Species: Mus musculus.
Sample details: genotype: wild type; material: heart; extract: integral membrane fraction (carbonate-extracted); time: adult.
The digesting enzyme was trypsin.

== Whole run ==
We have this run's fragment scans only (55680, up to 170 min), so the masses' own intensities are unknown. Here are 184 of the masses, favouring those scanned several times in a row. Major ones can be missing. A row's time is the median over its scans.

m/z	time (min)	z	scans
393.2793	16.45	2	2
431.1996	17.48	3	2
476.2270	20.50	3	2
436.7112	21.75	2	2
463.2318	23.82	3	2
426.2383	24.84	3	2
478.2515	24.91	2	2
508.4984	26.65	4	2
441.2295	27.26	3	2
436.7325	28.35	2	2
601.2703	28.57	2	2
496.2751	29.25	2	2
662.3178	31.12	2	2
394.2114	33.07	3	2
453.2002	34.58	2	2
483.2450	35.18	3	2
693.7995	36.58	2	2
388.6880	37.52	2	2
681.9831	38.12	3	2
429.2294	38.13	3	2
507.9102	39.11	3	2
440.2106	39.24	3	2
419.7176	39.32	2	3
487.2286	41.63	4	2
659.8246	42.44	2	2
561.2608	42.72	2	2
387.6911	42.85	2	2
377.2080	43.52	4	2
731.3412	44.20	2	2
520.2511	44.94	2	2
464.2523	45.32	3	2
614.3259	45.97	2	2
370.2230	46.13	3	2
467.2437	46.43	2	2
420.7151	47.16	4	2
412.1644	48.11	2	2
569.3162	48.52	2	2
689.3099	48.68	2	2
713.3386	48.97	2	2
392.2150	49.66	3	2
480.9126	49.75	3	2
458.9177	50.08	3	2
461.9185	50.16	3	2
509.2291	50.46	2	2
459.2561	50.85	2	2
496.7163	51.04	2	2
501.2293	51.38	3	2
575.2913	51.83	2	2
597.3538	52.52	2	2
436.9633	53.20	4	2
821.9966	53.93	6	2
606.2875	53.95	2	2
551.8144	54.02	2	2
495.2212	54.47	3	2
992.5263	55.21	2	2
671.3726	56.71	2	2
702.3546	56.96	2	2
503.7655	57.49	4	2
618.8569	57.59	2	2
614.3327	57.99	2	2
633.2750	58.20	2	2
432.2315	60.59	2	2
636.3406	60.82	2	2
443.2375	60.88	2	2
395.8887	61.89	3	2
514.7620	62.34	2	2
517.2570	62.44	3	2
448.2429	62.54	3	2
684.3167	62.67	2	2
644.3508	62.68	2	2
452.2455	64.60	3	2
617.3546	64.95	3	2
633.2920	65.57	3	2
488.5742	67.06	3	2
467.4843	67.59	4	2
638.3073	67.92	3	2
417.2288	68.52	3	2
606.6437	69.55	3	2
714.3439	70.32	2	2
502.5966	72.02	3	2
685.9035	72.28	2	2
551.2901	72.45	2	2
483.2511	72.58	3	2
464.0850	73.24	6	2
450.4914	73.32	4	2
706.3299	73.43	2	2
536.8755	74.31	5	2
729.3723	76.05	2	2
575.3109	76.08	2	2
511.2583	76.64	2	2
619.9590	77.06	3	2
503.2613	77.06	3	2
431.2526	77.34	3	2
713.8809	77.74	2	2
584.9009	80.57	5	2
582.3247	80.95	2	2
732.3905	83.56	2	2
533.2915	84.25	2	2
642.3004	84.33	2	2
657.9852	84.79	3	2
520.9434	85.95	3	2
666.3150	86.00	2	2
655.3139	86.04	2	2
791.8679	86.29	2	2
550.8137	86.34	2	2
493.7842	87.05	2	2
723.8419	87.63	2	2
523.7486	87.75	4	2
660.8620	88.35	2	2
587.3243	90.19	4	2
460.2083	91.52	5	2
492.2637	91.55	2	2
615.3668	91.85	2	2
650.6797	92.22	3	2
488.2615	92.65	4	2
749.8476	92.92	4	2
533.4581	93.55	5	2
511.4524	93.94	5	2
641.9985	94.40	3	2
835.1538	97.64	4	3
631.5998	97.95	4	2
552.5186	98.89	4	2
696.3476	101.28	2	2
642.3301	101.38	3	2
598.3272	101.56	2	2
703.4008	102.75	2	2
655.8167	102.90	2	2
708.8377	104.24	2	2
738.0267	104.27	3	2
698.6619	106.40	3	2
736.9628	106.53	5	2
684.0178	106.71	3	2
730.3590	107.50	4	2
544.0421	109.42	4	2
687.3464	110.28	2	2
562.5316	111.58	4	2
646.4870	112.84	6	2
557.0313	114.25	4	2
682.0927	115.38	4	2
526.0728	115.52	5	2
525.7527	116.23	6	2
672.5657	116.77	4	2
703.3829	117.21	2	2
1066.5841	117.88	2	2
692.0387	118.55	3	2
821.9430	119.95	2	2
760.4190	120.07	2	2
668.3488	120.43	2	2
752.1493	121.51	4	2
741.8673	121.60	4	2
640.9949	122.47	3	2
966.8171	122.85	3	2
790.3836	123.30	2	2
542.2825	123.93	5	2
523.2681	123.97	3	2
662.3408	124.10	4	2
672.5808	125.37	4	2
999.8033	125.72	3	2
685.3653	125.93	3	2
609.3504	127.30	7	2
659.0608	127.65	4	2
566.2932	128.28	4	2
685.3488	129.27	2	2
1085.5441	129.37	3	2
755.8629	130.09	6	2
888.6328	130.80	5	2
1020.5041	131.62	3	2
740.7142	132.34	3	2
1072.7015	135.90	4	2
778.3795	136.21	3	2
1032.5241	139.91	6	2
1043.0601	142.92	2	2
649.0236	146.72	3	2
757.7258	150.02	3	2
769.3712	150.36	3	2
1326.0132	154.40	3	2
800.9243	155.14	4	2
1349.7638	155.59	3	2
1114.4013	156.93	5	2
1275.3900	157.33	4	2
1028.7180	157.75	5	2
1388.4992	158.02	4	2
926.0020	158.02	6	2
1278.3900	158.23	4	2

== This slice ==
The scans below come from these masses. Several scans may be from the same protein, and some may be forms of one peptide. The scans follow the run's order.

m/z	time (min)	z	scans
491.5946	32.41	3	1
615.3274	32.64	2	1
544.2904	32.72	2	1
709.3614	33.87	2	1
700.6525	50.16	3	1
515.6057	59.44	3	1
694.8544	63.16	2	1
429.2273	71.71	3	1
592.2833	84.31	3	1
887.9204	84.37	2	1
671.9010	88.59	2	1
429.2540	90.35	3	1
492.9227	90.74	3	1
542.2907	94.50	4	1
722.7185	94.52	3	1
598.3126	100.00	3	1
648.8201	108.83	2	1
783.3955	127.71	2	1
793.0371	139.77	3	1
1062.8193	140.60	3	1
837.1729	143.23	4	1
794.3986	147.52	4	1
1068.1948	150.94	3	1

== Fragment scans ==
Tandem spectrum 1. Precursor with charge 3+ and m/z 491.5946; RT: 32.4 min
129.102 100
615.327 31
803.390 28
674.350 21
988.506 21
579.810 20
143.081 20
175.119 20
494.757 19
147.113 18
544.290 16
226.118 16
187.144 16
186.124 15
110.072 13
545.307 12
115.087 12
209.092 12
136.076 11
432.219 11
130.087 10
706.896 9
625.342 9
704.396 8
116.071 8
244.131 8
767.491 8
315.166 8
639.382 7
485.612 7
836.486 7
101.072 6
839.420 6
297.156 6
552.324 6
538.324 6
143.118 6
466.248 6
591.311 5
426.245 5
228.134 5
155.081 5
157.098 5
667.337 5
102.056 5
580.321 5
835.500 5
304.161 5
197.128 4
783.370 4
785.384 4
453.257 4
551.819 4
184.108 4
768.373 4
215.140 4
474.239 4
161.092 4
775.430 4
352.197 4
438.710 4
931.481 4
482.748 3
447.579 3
Shortlist:
* DKAAVGKEEIQER, 99%
Source protein: Spectrin alpha chain, erythrocytic 1 (Spta1, P08032)
Assignments: 175.119 [y_1], 304.161 [y_2], 432.219 [y_3], 545.307 [y_4], 674.350 [y_5], 803.390 [y_6], 931.481 [y_7], 466.248 [y_7^2+], 988.506 [y_8], 494.757 [y_8^2+], 544.290 [y_9^2+], 579.810 [y_10^2+], 615.327 [y_11^2+], 244.131 [b_2], 315.166 [b_3], 785.384 [y_6-H2O], 226.118 [b_2-H2O], 297.156 [b_3-H2O], 228.134 [internal AVG], 101.072 [imm(Q)], 102.056 [imm(E)]

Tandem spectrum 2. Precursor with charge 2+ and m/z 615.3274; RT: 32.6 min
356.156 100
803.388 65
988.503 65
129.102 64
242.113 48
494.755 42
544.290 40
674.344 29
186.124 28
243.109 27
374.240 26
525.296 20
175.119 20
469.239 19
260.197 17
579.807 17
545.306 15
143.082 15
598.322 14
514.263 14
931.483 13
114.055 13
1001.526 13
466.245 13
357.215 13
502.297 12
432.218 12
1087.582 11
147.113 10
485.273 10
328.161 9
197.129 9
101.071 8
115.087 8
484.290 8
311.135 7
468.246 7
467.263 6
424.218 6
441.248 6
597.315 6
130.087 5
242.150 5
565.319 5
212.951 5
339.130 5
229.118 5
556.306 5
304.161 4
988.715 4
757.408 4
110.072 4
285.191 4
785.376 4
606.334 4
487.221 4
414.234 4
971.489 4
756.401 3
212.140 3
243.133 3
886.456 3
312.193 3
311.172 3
Relative to scan 1, this peptide measures about 243.12 Da lighter. Shared peaks include scan 1's y_5, y_6, y_7, y_7^2+, y_8, y_8^2+, y_9^2+ and y_10^2+.
Shortlist:
* AAVGKEEIQER, 99%
Source protein: Spectrin alpha chain, erythrocytic 1 (Spta1, P08032)
Assignments: 175.119 [y_1], 304.161 [y_2], 432.218 [y_3], 545.306 [y_4], 674.344 [y_5], 803.388 [y_6], 931.483 [y_7], 466.245 [y_7^2+], 988.503 [y_8], 494.755 [y_8^2+], 1087.582 [y_9], 544.290 [y_9^2+], 579.807 [y_10^2+], 143.082 [b_2], 242.150 [b_3], 556.306 [b_6], 785.376 [y_6-H2O], 971.489 [y_8-NH3], 115.087 [a_2], 186.124 [internal GK], 243.133 [internal EI], 285.191 [internal VGK], 414.234 [internal VGKE], 101.071 [imm(Q)]

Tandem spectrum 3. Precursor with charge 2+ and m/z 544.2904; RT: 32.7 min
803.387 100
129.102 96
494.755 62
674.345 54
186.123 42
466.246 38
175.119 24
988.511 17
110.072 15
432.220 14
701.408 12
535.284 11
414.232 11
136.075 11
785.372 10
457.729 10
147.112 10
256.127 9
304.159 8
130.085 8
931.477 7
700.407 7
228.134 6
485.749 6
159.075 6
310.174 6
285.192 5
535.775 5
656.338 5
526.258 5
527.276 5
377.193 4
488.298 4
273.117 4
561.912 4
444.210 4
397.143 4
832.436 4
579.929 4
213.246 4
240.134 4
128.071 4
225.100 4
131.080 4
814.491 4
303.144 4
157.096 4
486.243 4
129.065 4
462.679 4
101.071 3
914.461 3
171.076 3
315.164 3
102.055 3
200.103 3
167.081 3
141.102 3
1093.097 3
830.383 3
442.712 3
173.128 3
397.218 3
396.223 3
Against scan 2, this peptide measures about 142.07 Da lighter. Shared peaks include scan 2's y_2, y_3, y_5, y_6, y_7, y_7^2+, y_8 and y_8^2+. Shifted by that mass: scan 2's b_6 to 414.232 (b_4 here).
Shortlist:
* VGKEEIQER, 99%
Source protein: Spectrin alpha chain, erythrocytic 1 (Spta1, P08032)
Assignments: 175.119 [y_1], 304.159 [y_2], 432.220 [y_3], 674.345 [y_5], 803.387 [y_6], 931.477 [y_7], 466.246 [y_7^2+], 988.511 [y_8], 494.755 [y_8^2+], 157.096 [b_2], 285.192 [b_3], 414.232 [b_4], 656.338 [y_5-H2O], 785.372 [y_6-H2O], 914.461 [y_7-NH3], 457.729 [y_7-NH3^2+], 485.749 [y_8-H2O^2+], 486.243 [y_8-NH3^2+], 396.223 [b_4-H2O], 129.102 [a_2], 535.284 [p-H2O^2+], 535.775 [p-NH3^2+], 186.123 [internal GK], 315.164 [internal GKE], 444.210 [internal GKEE], 101.071 [imm(Q)], 102.055 [imm(E)]

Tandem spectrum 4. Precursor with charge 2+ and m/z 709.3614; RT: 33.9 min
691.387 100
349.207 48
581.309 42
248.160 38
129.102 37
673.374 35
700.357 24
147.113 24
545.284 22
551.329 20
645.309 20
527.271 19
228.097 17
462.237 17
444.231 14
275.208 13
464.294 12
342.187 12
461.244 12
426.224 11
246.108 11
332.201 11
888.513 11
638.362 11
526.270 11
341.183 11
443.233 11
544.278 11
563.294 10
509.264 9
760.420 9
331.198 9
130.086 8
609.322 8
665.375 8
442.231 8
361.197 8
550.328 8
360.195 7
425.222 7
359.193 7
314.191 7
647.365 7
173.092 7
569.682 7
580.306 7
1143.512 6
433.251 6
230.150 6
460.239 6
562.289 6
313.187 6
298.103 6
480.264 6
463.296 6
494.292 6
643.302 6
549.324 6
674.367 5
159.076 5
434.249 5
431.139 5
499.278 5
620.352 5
Shortlist:
* EADDVKEQIDKK, 90%
Source protein: Spectrin alpha chain, erythrocytic 1 (Spta1, P08032)
Assignments: 147.113 [y_1], 275.208 [y_2], 760.420 [y_6], 888.513 [y_7], 494.292 [y_8^2+], 609.322 [y_10^2+], 431.139 [b_4], 1143.512 [b_10], 129.102 [y_1-H2O], 130.086 [y_1-NH3], 298.103 [b_3-H2O], 173.092 [a_2], 700.357 [p-H2O^2+]

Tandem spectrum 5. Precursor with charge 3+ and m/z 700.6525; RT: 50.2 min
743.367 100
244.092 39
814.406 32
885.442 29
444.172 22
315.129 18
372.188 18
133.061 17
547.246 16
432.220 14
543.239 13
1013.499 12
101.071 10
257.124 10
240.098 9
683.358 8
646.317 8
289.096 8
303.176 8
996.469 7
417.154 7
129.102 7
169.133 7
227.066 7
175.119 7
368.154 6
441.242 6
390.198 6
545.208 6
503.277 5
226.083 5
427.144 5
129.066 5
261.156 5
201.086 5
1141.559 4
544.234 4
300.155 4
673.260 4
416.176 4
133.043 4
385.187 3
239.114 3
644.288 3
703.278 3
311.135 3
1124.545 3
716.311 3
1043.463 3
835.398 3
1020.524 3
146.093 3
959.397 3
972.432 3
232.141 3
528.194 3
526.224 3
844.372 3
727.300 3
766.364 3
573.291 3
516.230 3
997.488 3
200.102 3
Shortlist:
* DQAEVC[+57.0215]QQQQAAPVDEAGR, 99%
Source protein: Spectrin alpha chain, erythrocytic 1 (Spta1, P08032)
Assignments: 175.119 [y_1], 232.141 [y_2], 303.176 [y_3], 432.220 [y_4], 547.246 [y_5], 646.317 [y_6], 743.367 [y_7], 372.188 [y_7^2+], 814.406 [y_8], 885.442 [y_9], 1013.499 [y_10], 1141.559 [y_11], 244.092 [b_2], 315.129 [b_3], 444.172 [b_4], 543.239 [b_5], 703.278 [b_6], 996.469 [y_10-NH3], 226.083 [b_2-H2O], 227.066 [b_2-NH3], 427.144 [b_4-NH3], 416.176 [a_4], 129.066 [internal AG], 200.102 [internal QA], 201.086 [internal AE], 257.124 [internal QQ], 289.096 [internal C[+57.0215]Q], 300.155 [internal AEV], 417.154 [internal C[+57.0215]QQ], 101.071 [imm(Q)], 133.043 [imm(C(cam))]

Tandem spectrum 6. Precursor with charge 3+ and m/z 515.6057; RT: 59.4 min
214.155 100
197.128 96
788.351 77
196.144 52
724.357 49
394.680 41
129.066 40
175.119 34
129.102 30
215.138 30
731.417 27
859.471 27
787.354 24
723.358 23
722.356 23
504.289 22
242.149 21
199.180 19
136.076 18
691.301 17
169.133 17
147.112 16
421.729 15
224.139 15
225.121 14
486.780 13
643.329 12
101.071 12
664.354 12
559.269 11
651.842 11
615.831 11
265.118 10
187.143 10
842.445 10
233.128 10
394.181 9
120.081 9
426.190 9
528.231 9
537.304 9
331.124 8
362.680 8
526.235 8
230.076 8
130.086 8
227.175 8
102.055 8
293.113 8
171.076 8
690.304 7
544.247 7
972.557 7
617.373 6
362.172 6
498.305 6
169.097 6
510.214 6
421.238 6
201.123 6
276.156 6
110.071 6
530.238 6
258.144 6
Shortlist:
* EIDNTLQNINSKR, 99%
Source protein: Spectrin alpha chain, erythrocytic 1 (Spta1, P08032)
Assignments: 175.119 [y_1], 504.289 [y_4], 617.373 [y_5], 731.417 [y_6], 859.471 [y_7], 972.557 [y_8], 486.780 [y_8^2+], 537.304 [y_9^2+], 651.842 [y_11^2+], 842.445 [y_7-NH3], 421.238 [y_7-H2O^2+], 421.729 [y_7-NH3^2+], 643.329 [y_11-NH3^2+], 225.121 [b_2-H2O], 102.055 [a_1], 215.138 [a_2], 331.124 [internal DNT], 101.071 [imm(Q)]

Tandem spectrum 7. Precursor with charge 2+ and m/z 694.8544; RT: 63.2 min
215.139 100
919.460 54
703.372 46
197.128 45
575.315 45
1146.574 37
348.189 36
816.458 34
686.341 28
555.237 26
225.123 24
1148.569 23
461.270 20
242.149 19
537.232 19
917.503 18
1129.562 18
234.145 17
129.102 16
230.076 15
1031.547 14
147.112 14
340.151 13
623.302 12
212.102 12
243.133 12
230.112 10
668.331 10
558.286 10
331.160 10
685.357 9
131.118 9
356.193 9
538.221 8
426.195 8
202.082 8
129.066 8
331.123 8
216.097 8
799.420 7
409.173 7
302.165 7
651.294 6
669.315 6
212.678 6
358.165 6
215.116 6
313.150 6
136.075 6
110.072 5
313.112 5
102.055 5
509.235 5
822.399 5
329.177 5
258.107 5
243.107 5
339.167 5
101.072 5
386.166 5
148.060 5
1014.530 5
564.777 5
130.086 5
Relative to scan 6, the neutral mass is about 156.10 Da lighter. Moved by the same mass: scan 6's y_4 to 348.189 (y_3 here), y_5 to 461.270 (y_4 here), y_6 to 575.315 (y_5 here), y_7 to 703.372 (y_6 here), y_8 to 816.458 (y_7 here).
Shortlist:
* EIDNTLQNINSK, 99%
Source protein: Spectrin alpha chain, erythrocytic 1 (Spta1, P08032)
Assignments: 147.112 [y_1], 234.145 [y_2], 348.189 [y_3], 461.270 [y_4], 575.315 [y_5], 703.372 [y_6], 816.458 [y_7], 917.503 [y_8], 1031.547 [y_9], 1146.574 [y_10], 243.133 [b_2], 358.165 [b_3], 686.341 [b_6], 129.102 [y_1-H2O], 130.086 [y_1-NH3], 331.160 [y_3-NH3], 558.286 [y_5-NH3], 685.357 [y_6-H2O], 1014.530 [y_9-NH3], 225.123 [b_2-H2O], 340.151 [b_3-H2O], 555.237 [b_5-H2O], 668.331 [b_6-H2O], 669.315 [b_6-NH3], 102.055 [a_1], 215.139 [a_2], 202.082 [internal NS], 216.097 [internal NT], 230.076 [internal DN], 242.149 [internal LQ], 243.107 [internal QN], 313.112 [internal DNT-H2O], 331.123 [internal DNT], 356.193 [internal LQN], 101.072 [imm(Q)]

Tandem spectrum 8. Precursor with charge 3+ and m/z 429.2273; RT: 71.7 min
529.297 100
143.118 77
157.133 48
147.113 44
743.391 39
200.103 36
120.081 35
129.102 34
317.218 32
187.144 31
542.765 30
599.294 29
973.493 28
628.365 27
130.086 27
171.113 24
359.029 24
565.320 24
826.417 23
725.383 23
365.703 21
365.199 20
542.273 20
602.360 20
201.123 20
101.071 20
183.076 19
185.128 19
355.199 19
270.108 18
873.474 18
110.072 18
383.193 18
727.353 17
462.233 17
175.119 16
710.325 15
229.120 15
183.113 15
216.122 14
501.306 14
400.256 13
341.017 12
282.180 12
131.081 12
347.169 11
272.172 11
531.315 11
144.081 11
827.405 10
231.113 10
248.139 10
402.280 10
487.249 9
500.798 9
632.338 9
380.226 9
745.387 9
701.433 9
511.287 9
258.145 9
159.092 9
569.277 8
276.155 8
Shortlist:
* LAQFVQHWEK, 99%
Source protein: Spectrin alpha chain, erythrocytic 1 (Spta1, P08032)
Assignments: 147.113 [y_1], 276.155 [y_2], 462.233 [y_3], 599.294 [y_4], 727.353 [y_5], 826.417 [y_6], 973.493 [y_7], 487.249 [y_7^2+], 185.128 [b_2], 129.102 [y_1-H2O], 130.086 [y_1-NH3], 258.145 [y_2-H2O], 710.325 [y_5-NH3], 542.273 [y_8-H2O^2+], 542.765 [y_8-NH3^2+], 157.133 [a_2], 347.169 [internal AQF], 101.071 [imm(Q)], 110.072 [imm(H)], 120.081 [imm(F)], 159.092 [imm(W)]

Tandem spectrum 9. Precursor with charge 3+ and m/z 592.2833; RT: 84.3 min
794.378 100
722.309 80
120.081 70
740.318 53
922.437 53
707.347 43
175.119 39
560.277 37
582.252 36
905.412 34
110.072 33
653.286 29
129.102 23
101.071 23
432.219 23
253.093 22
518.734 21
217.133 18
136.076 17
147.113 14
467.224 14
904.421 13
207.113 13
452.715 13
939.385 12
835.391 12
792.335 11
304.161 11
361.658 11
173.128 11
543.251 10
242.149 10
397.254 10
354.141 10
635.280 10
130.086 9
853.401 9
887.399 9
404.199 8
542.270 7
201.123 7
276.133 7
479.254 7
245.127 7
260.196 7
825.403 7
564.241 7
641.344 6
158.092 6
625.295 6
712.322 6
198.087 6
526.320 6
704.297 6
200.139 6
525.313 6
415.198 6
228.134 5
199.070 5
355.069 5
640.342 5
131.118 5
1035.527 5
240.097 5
Shortlist:
* HDTLDASLQSFQQER, 99%
Source protein: Spectrin alpha chain, erythrocytic 1 (Spta1, P08032)
Assignments: 175.119 [y_1], 304.161 [y_2], 432.219 [y_3], 560.277 [y_4], 707.347 [y_5], 794.378 [y_6], 922.437 [y_7], 1035.527 [y_8], 253.093 [b_2], 354.141 [b_3], 467.224 [b_4], 582.252 [b_5], 653.286 [b_6], 740.318 [b_7], 853.401 [b_8], 158.092 [y_1-NH3], 415.198 [y_3-NH3], 542.270 [y_4-H2O], 543.251 [y_4-NH3], 904.421 [y_7-H2O], 905.412 [y_7-NH3], 452.715 [y_7-H2O^2+], 564.241 [b_5-H2O], 635.280 [b_6-H2O], 722.309 [b_7-H2O], 361.658 [b_7-H2O^2+], 835.391 [b_8-H2O], 625.295 [a_6], 712.322 [a_7], 825.403 [a_8], 173.128 [internal SL-CO], 201.123 [internal SL], 242.149 [internal LQ], 276.133 [internal FQ], 101.071 [imm(Q)], 110.072 [imm(H)], 120.081 [imm(F)]

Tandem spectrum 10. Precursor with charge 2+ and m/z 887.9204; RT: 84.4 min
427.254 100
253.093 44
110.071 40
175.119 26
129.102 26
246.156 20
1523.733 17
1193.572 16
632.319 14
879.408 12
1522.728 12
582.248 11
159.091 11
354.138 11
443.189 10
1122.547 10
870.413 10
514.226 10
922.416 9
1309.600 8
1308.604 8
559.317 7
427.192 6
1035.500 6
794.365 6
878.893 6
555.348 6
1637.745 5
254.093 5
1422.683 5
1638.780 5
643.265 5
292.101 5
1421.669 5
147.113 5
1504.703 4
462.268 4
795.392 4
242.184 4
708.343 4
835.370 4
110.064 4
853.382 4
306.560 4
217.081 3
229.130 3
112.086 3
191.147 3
Same neutral mass as scan 9, at another charge and at about the same time. The peaks in common include scan 9's b_2, b_3, b_5, b_8, y_1, y_6 and y_7.
Shortlist:
* HDTLDASLQSFQQER, 99%
Source protein: Spectrin alpha chain, erythrocytic 1 (Spta1, P08032)
Assignments: 175.119 [y_1], 794.365 [y_6], 922.416 [y_7], 1035.500 [y_8], 1122.547 [y_9], 1193.572 [y_10], 1308.604 [y_11], 1421.669 [y_12], 1522.728 [y_13], 1637.745 [y_14], 253.093 [b_2], 354.138 [b_3], 582.248 [b_5], 853.382 [b_8], 1504.703 [y_13-H2O], 835.370 [b_8-H2O], 878.893 [p-H2O^2+], 879.408 [p-NH3^2+], 110.071 [imm(H)], 112.086 [imm(R-NH3)], 1309.600 [y_11 M+1], 1422.683 [y_12 M+1], 1523.733 [y_13 M+1]

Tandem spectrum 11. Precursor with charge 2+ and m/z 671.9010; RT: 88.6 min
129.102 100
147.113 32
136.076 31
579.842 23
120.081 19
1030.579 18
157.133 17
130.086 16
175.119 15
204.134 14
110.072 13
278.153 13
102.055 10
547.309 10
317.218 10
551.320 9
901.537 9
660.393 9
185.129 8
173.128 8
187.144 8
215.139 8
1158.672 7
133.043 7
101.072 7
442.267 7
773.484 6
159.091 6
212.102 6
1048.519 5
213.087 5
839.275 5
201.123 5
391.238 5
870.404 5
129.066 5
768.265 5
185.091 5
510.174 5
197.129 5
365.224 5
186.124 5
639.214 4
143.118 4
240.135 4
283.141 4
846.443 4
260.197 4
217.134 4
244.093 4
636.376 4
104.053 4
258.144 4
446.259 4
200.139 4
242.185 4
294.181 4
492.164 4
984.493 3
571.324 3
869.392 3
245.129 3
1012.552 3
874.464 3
Shortlist:
* ALKEQLLTELGK, 99%
Source protein: Spectrin alpha chain, erythrocytic 1 (Spta1, P08032)
Assignments: 147.113 [y_1], 204.134 [y_2], 317.218 [y_3], 446.259 [y_4], 547.309 [y_5], 660.393 [y_6], 773.484 [y_7], 901.537 [y_8], 1030.579 [y_9], 1158.672 [y_10], 579.842 [y_10^2+], 636.376 [y_11^2+], 185.129 [b_2], 442.267 [b_4], 129.102 [y_1-H2O], 130.086 [y_1-NH3], 186.124 [y_2-H2O], 571.324 [y_10-NH3^2+], 157.133 [a_2], 101.072 [imm(Q)], 102.055 [imm(E)]

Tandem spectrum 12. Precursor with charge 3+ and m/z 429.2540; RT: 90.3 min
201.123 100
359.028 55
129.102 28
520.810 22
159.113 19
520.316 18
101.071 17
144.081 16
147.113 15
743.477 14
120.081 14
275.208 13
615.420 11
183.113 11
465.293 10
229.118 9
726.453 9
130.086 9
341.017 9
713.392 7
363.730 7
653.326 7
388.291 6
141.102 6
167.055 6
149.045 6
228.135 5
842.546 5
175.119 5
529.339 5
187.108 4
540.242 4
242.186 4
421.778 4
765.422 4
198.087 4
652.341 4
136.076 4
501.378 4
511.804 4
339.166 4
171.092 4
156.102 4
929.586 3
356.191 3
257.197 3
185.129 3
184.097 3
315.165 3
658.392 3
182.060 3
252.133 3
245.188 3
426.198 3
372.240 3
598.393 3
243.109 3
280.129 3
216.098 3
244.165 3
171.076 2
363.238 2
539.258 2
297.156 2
Shortlist:
* DLQSVQNLLKK, 99%
Source protein: Spectrin alpha chain, erythrocytic 1 (Spta1, P08032)
Assignments: 147.113 [y_1], 275.208 [y_2], 388.291 [y_3], 501.378 [y_4], 615.420 [y_5], 743.477 [y_6], 372.240 [y_6^2+], 842.546 [y_7], 421.778 [y_7^2+], 929.586 [y_8], 465.293 [y_8^2+], 229.118 [b_2], 129.102 [y_1-H2O], 130.086 [y_1-NH3], 257.197 [y_2-H2O], 598.393 [y_5-NH3], 726.453 [y_6-NH3], 363.730 [y_6-NH3^2+], 520.316 [y_9-H2O^2+], 520.810 [y_9-NH3^2+], 339.166 [b_3-H2O], 426.198 [b_4-H2O], 653.326 [b_6-H2O], 201.123 [a_2], 159.113 [internal SV-CO], 187.108 [internal SV], 198.087 [internal QS-H2O], 216.098 [internal QS], 228.135 [internal VQ], 242.186 [internal LK], 243.109 [internal QN], 297.156 [internal QSV-H2O], 315.165 [internal QSV], 356.191 [internal QNL], 101.071 [imm(Q)]

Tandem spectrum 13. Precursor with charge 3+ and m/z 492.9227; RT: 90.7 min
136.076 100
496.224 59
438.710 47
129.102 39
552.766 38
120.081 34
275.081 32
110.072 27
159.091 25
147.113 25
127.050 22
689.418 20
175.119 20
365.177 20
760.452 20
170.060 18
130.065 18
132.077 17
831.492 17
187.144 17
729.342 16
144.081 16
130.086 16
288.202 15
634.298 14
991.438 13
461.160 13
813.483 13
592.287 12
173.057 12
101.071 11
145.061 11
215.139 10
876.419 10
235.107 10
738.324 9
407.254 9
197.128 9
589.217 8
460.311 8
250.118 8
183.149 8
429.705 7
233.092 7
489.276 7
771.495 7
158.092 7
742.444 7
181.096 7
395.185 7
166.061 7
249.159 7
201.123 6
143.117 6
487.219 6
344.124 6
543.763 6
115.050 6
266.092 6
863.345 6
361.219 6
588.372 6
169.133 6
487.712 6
Shortlist:
* GDSGDTLAATQSLLK, 99%
Source protein: Spectrin alpha chain, erythrocytic 1 (Spta1, P08032)
Assignments: 147.113 [y_1], 187.144 [y_3^2+], 460.311 [y_4], 588.372 [y_5], 689.418 [y_6], 760.452 [y_7], 831.492 [y_8], 173.057 [b_2], 129.102 [y_1-H2O], 130.086 [y_1-NH3], 742.444 [y_7-H2O], 813.483 [y_8-H2O], 145.061 [a_2], 101.071 [imm(Q)]
Another precursor seems to contribute: NC[+57.0215]WQNYLDFHRC[+57.0215]EK (4+, m/z 493.22): 275.081 [b_2], 461.160 [b_3], 589.217 [b_4], 592.287 [y_4], 729.342 [y_5], 991.438 [y_7]

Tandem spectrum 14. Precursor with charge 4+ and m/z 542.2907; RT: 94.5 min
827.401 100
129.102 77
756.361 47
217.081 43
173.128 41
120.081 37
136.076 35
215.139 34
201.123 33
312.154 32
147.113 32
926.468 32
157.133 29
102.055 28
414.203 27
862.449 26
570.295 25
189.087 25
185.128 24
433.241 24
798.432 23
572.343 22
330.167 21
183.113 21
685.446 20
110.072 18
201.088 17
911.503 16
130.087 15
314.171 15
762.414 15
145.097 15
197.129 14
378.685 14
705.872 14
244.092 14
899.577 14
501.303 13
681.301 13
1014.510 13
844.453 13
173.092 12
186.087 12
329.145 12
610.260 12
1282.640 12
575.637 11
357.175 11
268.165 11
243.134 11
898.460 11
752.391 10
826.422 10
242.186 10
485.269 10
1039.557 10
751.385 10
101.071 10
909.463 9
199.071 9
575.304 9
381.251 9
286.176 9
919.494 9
Shortlist:
* LSEIAELKDQLVAGEHSQAK, 99%
Source protein: Spectrin alpha chain, erythrocytic 1 (Spta1, P08032)
Assignments: 147.113 [y_1], 433.241 [y_4], 570.295 [y_5], 756.361 [y_7], 378.685 [y_7^2+], 827.401 [y_8], 414.203 [y_8^2+], 926.468 [y_9], 1039.557 [y_10], 1282.640 [y_12], 705.872 [y_13^2+], 762.414 [y_14^2+], 862.449 [y_16^2+], 575.304 [y_16^3+], 201.123 [b_2], 330.167 [b_3], 129.102 [y_1-H2O], 130.087 [y_1-NH3], 183.113 [b_2-H2O], 312.154 [b_3-H2O], 173.128 [a_2], 157.133 [internal IA-CO], 173.092 [internal AE-CO], 185.128 [internal IA], 189.087 [internal SE-CO], 199.071 [internal SE-H2O], 201.088 [internal AE], 215.139 [internal EI-CO], 217.081 [internal SE], 242.186 [internal LK], 243.134 [internal EI], 244.092 [internal DQ], 314.171 [internal EIA], 357.175 [internal DQL], 485.269 [internal LKDQ], 101.071 [imm(Q)], 102.055 [imm(E)], 110.072 [imm(H)], 575.637 [y_16^3+ M+1]

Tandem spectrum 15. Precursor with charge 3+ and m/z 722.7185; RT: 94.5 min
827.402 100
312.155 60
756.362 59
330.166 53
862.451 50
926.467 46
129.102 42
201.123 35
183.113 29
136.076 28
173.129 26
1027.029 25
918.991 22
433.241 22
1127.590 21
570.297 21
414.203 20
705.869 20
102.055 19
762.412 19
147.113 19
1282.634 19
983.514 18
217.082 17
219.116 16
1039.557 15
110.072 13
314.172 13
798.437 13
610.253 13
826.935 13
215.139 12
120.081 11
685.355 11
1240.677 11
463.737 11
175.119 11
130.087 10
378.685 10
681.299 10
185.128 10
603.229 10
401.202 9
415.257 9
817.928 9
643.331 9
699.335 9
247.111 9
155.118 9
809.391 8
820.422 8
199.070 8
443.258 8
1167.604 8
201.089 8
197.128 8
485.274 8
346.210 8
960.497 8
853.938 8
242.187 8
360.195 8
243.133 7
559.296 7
Same neutral mass as scan 14, in a different charge state and at about the same time. Shared peaks include scan 14's y_8, y_8^2+, y_9, y_10, y_12, y_13^2+, y_14^2+ and y_16^2+.
Shortlist:
* LSEIAELKDQLVAGEHSQAK, 99%
Source protein: Spectrin alpha chain, erythrocytic 1 (Spta1, P08032)
Assignments: 147.113 [y_1], 346.210 [y_3], 433.241 [y_4], 570.297 [y_5], 699.335 [y_6], 756.362 [y_7], 378.685 [y_7^2+], 827.402 [y_8], 414.203 [y_8^2+], 926.467 [y_9], 463.737 [y_9^2+], 1039.557 [y_10], 1167.604 [y_11], 1282.634 [y_12], 705.869 [y_13^2+], 762.412 [y_14^2+], 826.935 [y_15^2+], 862.451 [y_16^2+], 918.991 [y_17^2+], 983.514 [y_18^2+], 1027.029 [y_19^2+], 201.123 [b_2], 330.166 [b_3], 643.331 [b_6], 1127.590 [b_10], 1240.677 [b_11], 129.102 [y_1-H2O], 130.087 [y_1-NH3], 809.391 [y_8-H2O], 817.928 [y_15-H2O^2+], 853.938 [y_16-NH3^2+], 183.113 [b_2-H2O], 312.155 [b_3-H2O], 173.129 [a_2], 185.128 [internal IA], 199.070 [internal SE-H2O], 215.139 [internal EI-CO], 217.082 [internal SE], 242.187 [internal LK], 243.133 [internal EI], 314.172 [internal EIA], 401.202 [internal SEIA], 485.274 [internal LKDQ], 102.055 [imm(E)], 110.072 [imm(H)]

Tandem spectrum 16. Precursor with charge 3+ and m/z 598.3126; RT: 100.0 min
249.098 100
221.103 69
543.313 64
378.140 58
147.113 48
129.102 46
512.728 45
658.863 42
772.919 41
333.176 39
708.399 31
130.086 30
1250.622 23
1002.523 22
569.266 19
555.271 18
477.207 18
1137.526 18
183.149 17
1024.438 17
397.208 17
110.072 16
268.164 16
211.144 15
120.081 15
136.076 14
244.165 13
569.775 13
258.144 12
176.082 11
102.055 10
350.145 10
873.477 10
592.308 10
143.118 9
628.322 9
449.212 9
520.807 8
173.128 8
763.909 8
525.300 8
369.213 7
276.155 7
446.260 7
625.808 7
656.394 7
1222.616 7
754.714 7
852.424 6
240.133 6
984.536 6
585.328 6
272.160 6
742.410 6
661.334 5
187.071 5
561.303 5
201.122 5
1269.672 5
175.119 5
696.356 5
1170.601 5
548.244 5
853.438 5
Shortlist:
* [-17.0265]-QHEVFERDIIPLGEK, 99%
Source protein: Spectrin alpha chain, erythrocytic 1 (Spta1, P08032)
Assignments: 147.113 [y_1], 276.155 [y_2], 333.176 [y_3], 446.260 [y_4], 543.313 [y_5], 272.160 [y_5^2+], 656.394 [y_6], 520.807 [y_9^2+], 585.328 [y_10^2+], 658.863 [y_11^2+], 708.399 [y_12^2+], 772.919 [y_13^2+], 561.303 [y_14^3+], 249.098 [b_2], 378.140 [b_3], 477.207 [b_4], 1024.438 [b_8], 512.728 [b_8^2+], 1137.526 [b_9], 569.266 [b_9^2+], 1250.622 [b_10], 625.808 [b_10^2+], 129.102 [y_1-H2O], 130.086 [y_1-NH3], 258.144 [y_2-H2O], 525.300 [y_5-H2O], 763.909 [y_13-H2O^2+], 221.103 [a_2], 350.145 [a_3], 449.212 [a_4], 1222.616 [a_10], 592.308 [p-H2O^3+], 183.149 [internal IP-CO], 187.071 [internal GE], 211.144 [internal IP], 268.164 [internal PLG], 397.208 [internal PLGE], 548.244 [internal FERD], 102.055 [imm(E)], 110.072 [imm(H)], 120.081 [imm(F)]

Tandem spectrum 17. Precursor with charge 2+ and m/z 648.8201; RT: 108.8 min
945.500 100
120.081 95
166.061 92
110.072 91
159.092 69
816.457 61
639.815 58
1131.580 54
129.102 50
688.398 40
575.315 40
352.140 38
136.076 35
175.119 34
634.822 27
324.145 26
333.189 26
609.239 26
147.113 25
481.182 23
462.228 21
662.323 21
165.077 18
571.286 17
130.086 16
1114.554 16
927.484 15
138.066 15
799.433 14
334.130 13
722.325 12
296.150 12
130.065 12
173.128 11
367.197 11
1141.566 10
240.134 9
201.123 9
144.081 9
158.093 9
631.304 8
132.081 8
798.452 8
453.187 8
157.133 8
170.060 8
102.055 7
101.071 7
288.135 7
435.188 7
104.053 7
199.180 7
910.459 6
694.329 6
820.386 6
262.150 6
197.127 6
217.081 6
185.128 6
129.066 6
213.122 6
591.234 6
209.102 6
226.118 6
Shortlist:
* [+27.9949]-HWEQLLEASR, 90%
Source protein: Spectrin alpha chain, erythrocytic 1 (Spta1, P08032)
Assignments: 175.119 [y_1], 262.150 [y_2], 333.189 [y_3], 462.228 [y_4], 575.315 [y_5], 688.398 [y_6], 816.457 [y_7], 945.500 [y_8], 1131.580 [y_9], 166.061 [b_1], 352.140 [b_2], 481.182 [b_3], 609.239 [b_4], 722.325 [b_5], 158.093 [y_1-NH3], 798.452 [y_7-H2O], 799.433 [y_7-NH3], 927.484 [y_8-H2O], 1114.554 [y_9-NH3], 334.130 [b_2-H2O], 591.234 [b_4-H2O], 138.066 [a_1], 324.145 [a_2], 453.187 [a_3], 694.329 [a_5], 639.815 [p-H2O^2+], 101.071 [imm(Q)], 102.055 [imm(E)], 110.072 [imm(H)], 159.092 [imm(W)]

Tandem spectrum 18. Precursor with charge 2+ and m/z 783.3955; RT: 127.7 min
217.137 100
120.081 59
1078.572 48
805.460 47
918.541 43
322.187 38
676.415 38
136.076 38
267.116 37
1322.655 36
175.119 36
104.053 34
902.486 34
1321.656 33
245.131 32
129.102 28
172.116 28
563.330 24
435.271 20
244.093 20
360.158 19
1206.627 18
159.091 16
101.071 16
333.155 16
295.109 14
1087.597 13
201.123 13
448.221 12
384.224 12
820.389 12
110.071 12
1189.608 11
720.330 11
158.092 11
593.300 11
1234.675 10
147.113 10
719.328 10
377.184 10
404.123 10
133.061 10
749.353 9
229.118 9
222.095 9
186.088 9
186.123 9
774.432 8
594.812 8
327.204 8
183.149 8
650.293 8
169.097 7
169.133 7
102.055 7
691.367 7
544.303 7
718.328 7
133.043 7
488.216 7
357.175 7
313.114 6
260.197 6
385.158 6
Shortlist:
* MLDQC[+57.0215]LELQLFR, 99%
Source protein: Spectrin alpha chain, erythrocytic 1 (Spta1, P08032)
Assignments: 175.119 [y_1], 322.187 [y_2], 435.271 [y_3], 563.330 [y_4], 676.415 [y_5], 805.460 [y_6], 918.541 [y_7], 1078.572 [y_8], 1206.627 [y_9], 1321.656 [y_10], 245.131 [b_2], 360.158 [b_3], 488.216 [b_4], 158.092 [y_1-NH3], 1189.608 [y_9-NH3], 594.812 [y_9-H2O^2+], 217.137 [a_2], 201.123 [internal LD-CO], 229.118 [internal LD], 244.093 [internal DQ], 357.175 [internal LDQ], 404.123 [internal DQC[+57.0215]], 101.071 [imm(Q)], 102.055 [imm(E)], 104.053 [imm(M)], 120.081 [imm(F)], 133.043 [imm(C(cam))], 1322.655 [y_10 M+1]

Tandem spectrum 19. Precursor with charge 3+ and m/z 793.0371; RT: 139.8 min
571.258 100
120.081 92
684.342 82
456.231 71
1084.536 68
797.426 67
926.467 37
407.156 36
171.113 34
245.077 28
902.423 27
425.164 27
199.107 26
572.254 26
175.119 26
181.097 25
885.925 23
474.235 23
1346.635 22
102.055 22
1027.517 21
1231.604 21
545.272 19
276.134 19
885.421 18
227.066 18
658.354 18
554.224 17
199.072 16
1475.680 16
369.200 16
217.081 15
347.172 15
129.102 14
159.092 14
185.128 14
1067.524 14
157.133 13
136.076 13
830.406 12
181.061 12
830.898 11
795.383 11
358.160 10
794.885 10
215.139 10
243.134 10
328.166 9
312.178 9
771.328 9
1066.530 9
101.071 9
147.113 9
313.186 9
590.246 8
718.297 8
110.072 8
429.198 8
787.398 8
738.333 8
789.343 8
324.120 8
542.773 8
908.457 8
Shortlist:
* EDPTFQALEDFGTELIDSGHR, 99%
Source protein: Spectrin alpha chain, erythrocytic 1 (Spta1, P08032)
Assignments: 175.119 [y_1], 312.178 [y_2], 369.200 [y_3], 456.231 [y_4], 571.258 [y_5], 684.342 [y_6], 797.426 [y_7], 926.467 [y_8], 1027.517 [y_9], 1084.536 [y_10], 542.773 [y_10^2+], 1231.604 [y_11], 1346.635 [y_12], 1475.680 [y_13], 794.885 [y_14^2+], 830.406 [y_15^2+], 245.077 [b_2], 590.246 [b_5], 718.297 [b_6], 789.343 [b_7], 902.423 [b_8], 908.457 [y_8-H2O], 1066.530 [y_10-H2O], 885.421 [y_16-H2O^2+], 885.925 [y_16-NH3^2+], 227.066 [b_2-H2O], 324.120 [b_3-H2O], 425.164 [b_4-H2O], 771.328 [b_7-H2O], 102.055 [a_1], 217.081 [a_2], 157.133 [internal AL-CO], 171.113 [internal PT-CO], 181.097 [internal PT-H2O], 185.128 [internal AL], 199.107 [internal PT], 215.139 [internal LE-CO], 243.134 [internal LE], 276.134 [internal FQ], 313.186 [internal QAL], 347.172 [internal FQA], 358.160 [internal LED], 429.198 [internal ALED], 474.235 [internal PTFQ], 545.272 [internal PTFQA], 658.354 [internal PTFQAL], 101.071 [imm(Q)], 110.072 [imm(H)], 120.081 [imm(F)], 795.383 [y_14^2+ M+1]

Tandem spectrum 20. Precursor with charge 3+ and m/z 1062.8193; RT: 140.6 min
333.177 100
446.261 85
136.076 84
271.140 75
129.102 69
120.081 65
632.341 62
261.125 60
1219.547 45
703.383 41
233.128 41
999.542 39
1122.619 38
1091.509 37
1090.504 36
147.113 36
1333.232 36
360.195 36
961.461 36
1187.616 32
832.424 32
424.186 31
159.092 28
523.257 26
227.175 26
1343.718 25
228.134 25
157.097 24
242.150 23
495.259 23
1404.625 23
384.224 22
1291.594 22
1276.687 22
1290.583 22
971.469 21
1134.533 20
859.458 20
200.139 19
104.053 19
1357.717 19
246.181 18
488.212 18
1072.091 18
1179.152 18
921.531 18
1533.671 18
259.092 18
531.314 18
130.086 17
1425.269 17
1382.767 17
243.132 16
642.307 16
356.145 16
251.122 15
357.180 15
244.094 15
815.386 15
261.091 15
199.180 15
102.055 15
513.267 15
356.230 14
Shortlist:
* GVNLEESLEYLQFMENAEEEEAWLGEK, 99%
Source protein: Spectrin alpha chain, erythrocytic 1 (Spta1, P08032)
Assignments: 147.113 [y_1], 333.177 [y_3], 446.261 [y_4], 632.341 [y_5], 703.383 [y_6], 832.424 [y_7], 961.461 [y_8], 1090.504 [y_9], 1219.547 [y_10], 1290.583 [y_11], 1404.625 [y_12], 1533.671 [y_13], 157.097 [b_2], 271.140 [b_3], 384.224 [b_4], 513.267 [b_5], 642.307 [b_6], 971.469 [b_9], 1134.533 [b_10], 130.086 [y_1-NH3], 815.386 [y_7-NH3], 495.259 [b_5-H2O], 129.102 [a_2], 356.230 [a_4], 200.139 [internal NL-CO], 228.134 [internal NL], 242.150 [internal LQ], 243.132 [internal LE], 244.094 [internal EN], 259.092 [internal EE], 261.091 [internal ME], 102.055 [imm(E)], 104.053 [imm(M)], 120.081 [imm(F)], 136.076 [imm(Y)], 159.092 [imm(W)], 1091.509 [y_9 M+1], 1291.594 [y_11 M+1]

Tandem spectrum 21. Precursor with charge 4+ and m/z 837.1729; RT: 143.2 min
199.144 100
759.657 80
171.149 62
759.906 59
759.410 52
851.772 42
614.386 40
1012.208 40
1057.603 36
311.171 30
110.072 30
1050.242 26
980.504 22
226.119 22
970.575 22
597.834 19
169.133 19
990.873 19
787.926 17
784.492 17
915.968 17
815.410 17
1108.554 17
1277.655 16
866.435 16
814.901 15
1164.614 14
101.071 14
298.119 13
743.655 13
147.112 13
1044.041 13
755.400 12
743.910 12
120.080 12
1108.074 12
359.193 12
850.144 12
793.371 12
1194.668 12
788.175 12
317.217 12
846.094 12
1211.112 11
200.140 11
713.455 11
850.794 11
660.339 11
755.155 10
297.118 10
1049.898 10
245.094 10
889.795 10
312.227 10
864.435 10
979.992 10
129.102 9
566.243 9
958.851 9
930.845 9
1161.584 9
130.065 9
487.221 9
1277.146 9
Shortlist:
* [-17.0265]-QEEPVNIPQLQQQVETLYHSLLDRAEER, 90%
Source protein: Spectrin alpha chain, erythrocytic 1 (Spta1, P08032)
Assignments: 660.339 [y_5], 866.435 [y_14^2+], 915.968 [y_15^2+], 979.992 [y_16^2+], 1044.041 [y_17^2+], 1108.074 [y_18^2+], 1164.614 [y_19^2+], 1277.146 [y_21^2+], 851.772 [y_21^3+], 566.243 [b_5], 793.371 [b_7], 487.221 [y_4-NH3], 1277.655 [b_22-NH3^2+], 101.071 [imm(Q)], 110.072 [imm(H)]
Another precursor seems to contribute: VVLPM[+15.9949]ELPIRMLISSEDVLHSWAVPSLGLK (4+, m/z 837.21): 147.112 [y_1], 199.144 [b_2], 312.227 [b_3], 317.217 [y_3], 614.386 [y_6], 713.455 [y_7], 784.492 [y_8], 970.575 [y_9], 1057.603 [y_10], 1194.668 [y_11]

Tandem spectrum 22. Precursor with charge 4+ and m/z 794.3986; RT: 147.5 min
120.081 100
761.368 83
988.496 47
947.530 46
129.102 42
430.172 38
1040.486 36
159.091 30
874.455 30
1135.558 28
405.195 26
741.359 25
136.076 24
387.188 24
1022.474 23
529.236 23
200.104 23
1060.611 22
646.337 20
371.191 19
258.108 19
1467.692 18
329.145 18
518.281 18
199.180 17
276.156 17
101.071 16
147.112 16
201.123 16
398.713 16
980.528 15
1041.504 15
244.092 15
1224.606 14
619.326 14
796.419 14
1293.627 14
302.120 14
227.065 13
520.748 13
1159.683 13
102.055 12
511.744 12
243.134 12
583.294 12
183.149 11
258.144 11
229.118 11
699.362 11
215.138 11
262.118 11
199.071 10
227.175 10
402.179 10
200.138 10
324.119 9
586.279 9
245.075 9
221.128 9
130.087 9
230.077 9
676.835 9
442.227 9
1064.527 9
Shortlist:
* EDPLKDLNDLAQELISSGTFNIDQIEEK, 99%
Source protein: Spectrin alpha chain, erythrocytic 1 (Spta1, P08032)
Assignments: 147.112 [y_1], 276.156 [y_2], 405.195 [y_3], 518.281 [y_4], 646.337 [y_5], 761.368 [y_6], 874.455 [y_7], 988.496 [y_8], 1135.558 [y_9], 1293.627 [y_11], 1467.692 [y_13], 245.075 [b_2], 1040.486 [b_9], 520.748 [b_9^2+], 1224.606 [b_11], 676.835 [b_12^2+], 741.359 [b_13^2+], 129.102 [y_1-H2O], 130.087 [y_1-NH3], 258.144 [y_2-H2O], 387.188 [y_3-H2O], 227.065 [b_2-H2O], 324.119 [b_3-H2O], 1022.474 [b_9-H2O], 511.744 [b_9-H2O^2+], 102.055 [a_1], 199.180 [internal LI-CO], 200.104 [internal AQ], 201.123 [internal IS], 215.138 [internal EL-CO], 227.175 [internal LI], 229.118 [internal DL], 230.077 [internal ND], 243.134 [internal EL], 244.092 [internal DQ], 258.108 [internal QE], 262.118 [internal FN], 329.145 [internal AQE], 371.191 [internal QEL], 442.227 [internal LAQE], 101.071 [imm(Q)], 120.081 [imm(F)]

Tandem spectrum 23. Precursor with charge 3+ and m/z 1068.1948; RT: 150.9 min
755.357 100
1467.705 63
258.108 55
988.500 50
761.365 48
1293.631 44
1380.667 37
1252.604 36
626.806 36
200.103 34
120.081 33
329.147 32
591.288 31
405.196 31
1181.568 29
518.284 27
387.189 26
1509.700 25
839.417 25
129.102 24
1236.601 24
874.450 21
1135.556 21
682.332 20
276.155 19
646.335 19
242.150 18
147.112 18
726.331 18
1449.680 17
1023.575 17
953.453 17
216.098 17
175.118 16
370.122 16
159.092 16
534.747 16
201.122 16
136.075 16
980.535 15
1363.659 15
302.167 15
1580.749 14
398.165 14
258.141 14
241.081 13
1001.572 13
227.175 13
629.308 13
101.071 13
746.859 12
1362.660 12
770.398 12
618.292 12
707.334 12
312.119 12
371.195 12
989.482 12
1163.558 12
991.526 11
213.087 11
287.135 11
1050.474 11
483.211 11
Relative to scan 22, this peptide measures about 28.00 Da heavier. Recurring here: that scan's y_4, y_5, y_6, y_7, y_8, y_9, y_11 and y_13. Shifted by that mass, divided by the ion's charge: scan 22's b_9^2+ to 534.747, b_11 to 1252.604, b_13^2+ to 755.357.
Shortlist:
* [+27.9949]-EDPLKDLNDLAQELISSGTFNIDQIEEK, 85%
Source protein: Spectrin alpha chain, erythrocytic 1 (Spta1, P08032)
Assignments: 147.112 [y_1], 276.155 [y_2], 405.196 [y_3], 518.284 [y_4], 646.335 [y_5], 761.365 [y_6], 874.450 [y_7], 988.500 [y_8], 1135.556 [y_9], 1236.601 [y_10], 1293.631 [y_11], 1467.705 [y_13], 1580.749 [y_14], 370.122 [b_3], 483.211 [b_4], 726.331 [b_6], 839.417 [b_7], 953.453 [b_8], 534.747 [b_9^2+], 1181.568 [b_10], 591.288 [b_10^2+], 1252.604 [b_11], 626.806 [b_11^2+], 1380.667 [b_12], 1509.700 [b_13], 755.357 [b_13^2+], 129.102 [y_1-H2O], 258.141 [y_2-H2O], 387.189 [y_3-H2O], 629.308 [y_5-NH3], 1449.680 [y_13-H2O], 1050.474 [b_9-H2O], 1163.558 [b_10-H2O], 618.292 [b_11-NH3^2+], 1362.660 [b_12-H2O], 1363.659 [b_12-NH3], 682.332 [b_12-NH3^2+], 200.103 [internal AQ], 201.122 [internal IS], 213.087 [internal DP], 227.175 [internal LI], 242.150 [internal QI], 258.108 [internal QE], 329.147 [internal AQE], 371.195 [internal QEL], 101.071 [imm(Q)], 120.081 [imm(F)]

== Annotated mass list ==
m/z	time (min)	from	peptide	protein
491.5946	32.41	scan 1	DKAAVGKEEIQER	Spta1
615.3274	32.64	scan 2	AAVGKEEIQER	Spta1
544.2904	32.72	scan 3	VGKEEIQER	Spta1
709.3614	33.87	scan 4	EADDVKEQIDKK	Spta1
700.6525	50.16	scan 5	DQAEVC[+57.0215]QQQQAAPVDEAGR	Spta1
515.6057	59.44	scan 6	EIDNTLQNINSKR	Spta1
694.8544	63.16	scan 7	EIDNTLQNINSK	Spta1
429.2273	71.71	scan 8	LAQFVQHWEK	Spta1
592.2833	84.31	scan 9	HDTLDASLQSFQQER	Spta1
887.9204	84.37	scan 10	HDTLDASLQSFQQER	Spta1
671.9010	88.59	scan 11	ALKEQLLTELGK	Spta1
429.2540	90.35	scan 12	DLQSVQNLLKK	Spta1
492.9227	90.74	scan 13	GDSGDTLAATQSLLK	Spta1
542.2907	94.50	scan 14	LSEIAELKDQLVAGEHSQAK	Spta1
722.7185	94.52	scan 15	LSEIAELKDQLVAGEHSQAK	Spta1
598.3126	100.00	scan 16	[-17.0265]-QHEVFERDIIPLGEK	Spta1
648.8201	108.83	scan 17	[+27.9949]-HWEQLLEASR	Spta1
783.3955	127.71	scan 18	MLDQC[+57.0215]LELQLFR	Spta1
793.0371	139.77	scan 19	EDPTFQALEDFGTELIDSGHR	Spta1
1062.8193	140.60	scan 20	GVNLEESLEYLQFMENAEEEEAWLGEK	Spta1
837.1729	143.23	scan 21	[-17.0265]-QEEPVNIPQLQQQVETLYHSLLDRAEER	Spta1
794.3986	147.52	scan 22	EDPLKDLNDLAQELISSGTFNIDQIEEK	Spta1
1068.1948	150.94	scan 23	[+27.9949]-EDPLKDLNDLAQELISSGTFNIDQIEEK	Spta1

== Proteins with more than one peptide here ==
- Scans 1, 2, 3, 4, 5, 6, 7, 8, 9, 10, 11, 12, 13, 14, 15, 16, 17, 18, 19, 20, 21, 22 and 23: 20 peptides of Spectrin alpha chain, erythrocytic 1 (Spta1, P08032). These scans cover residues 958-976, 1045-1072, 1189-1200, 1222-1236, 1339-1359, 1363-1375, 1388-1399, 1482-1493, 1658-1685, 1742-1752, 1779-1801, 1810-1836, 1843-1857, 1966-2000 and 2012-2021 of its 2415 residues.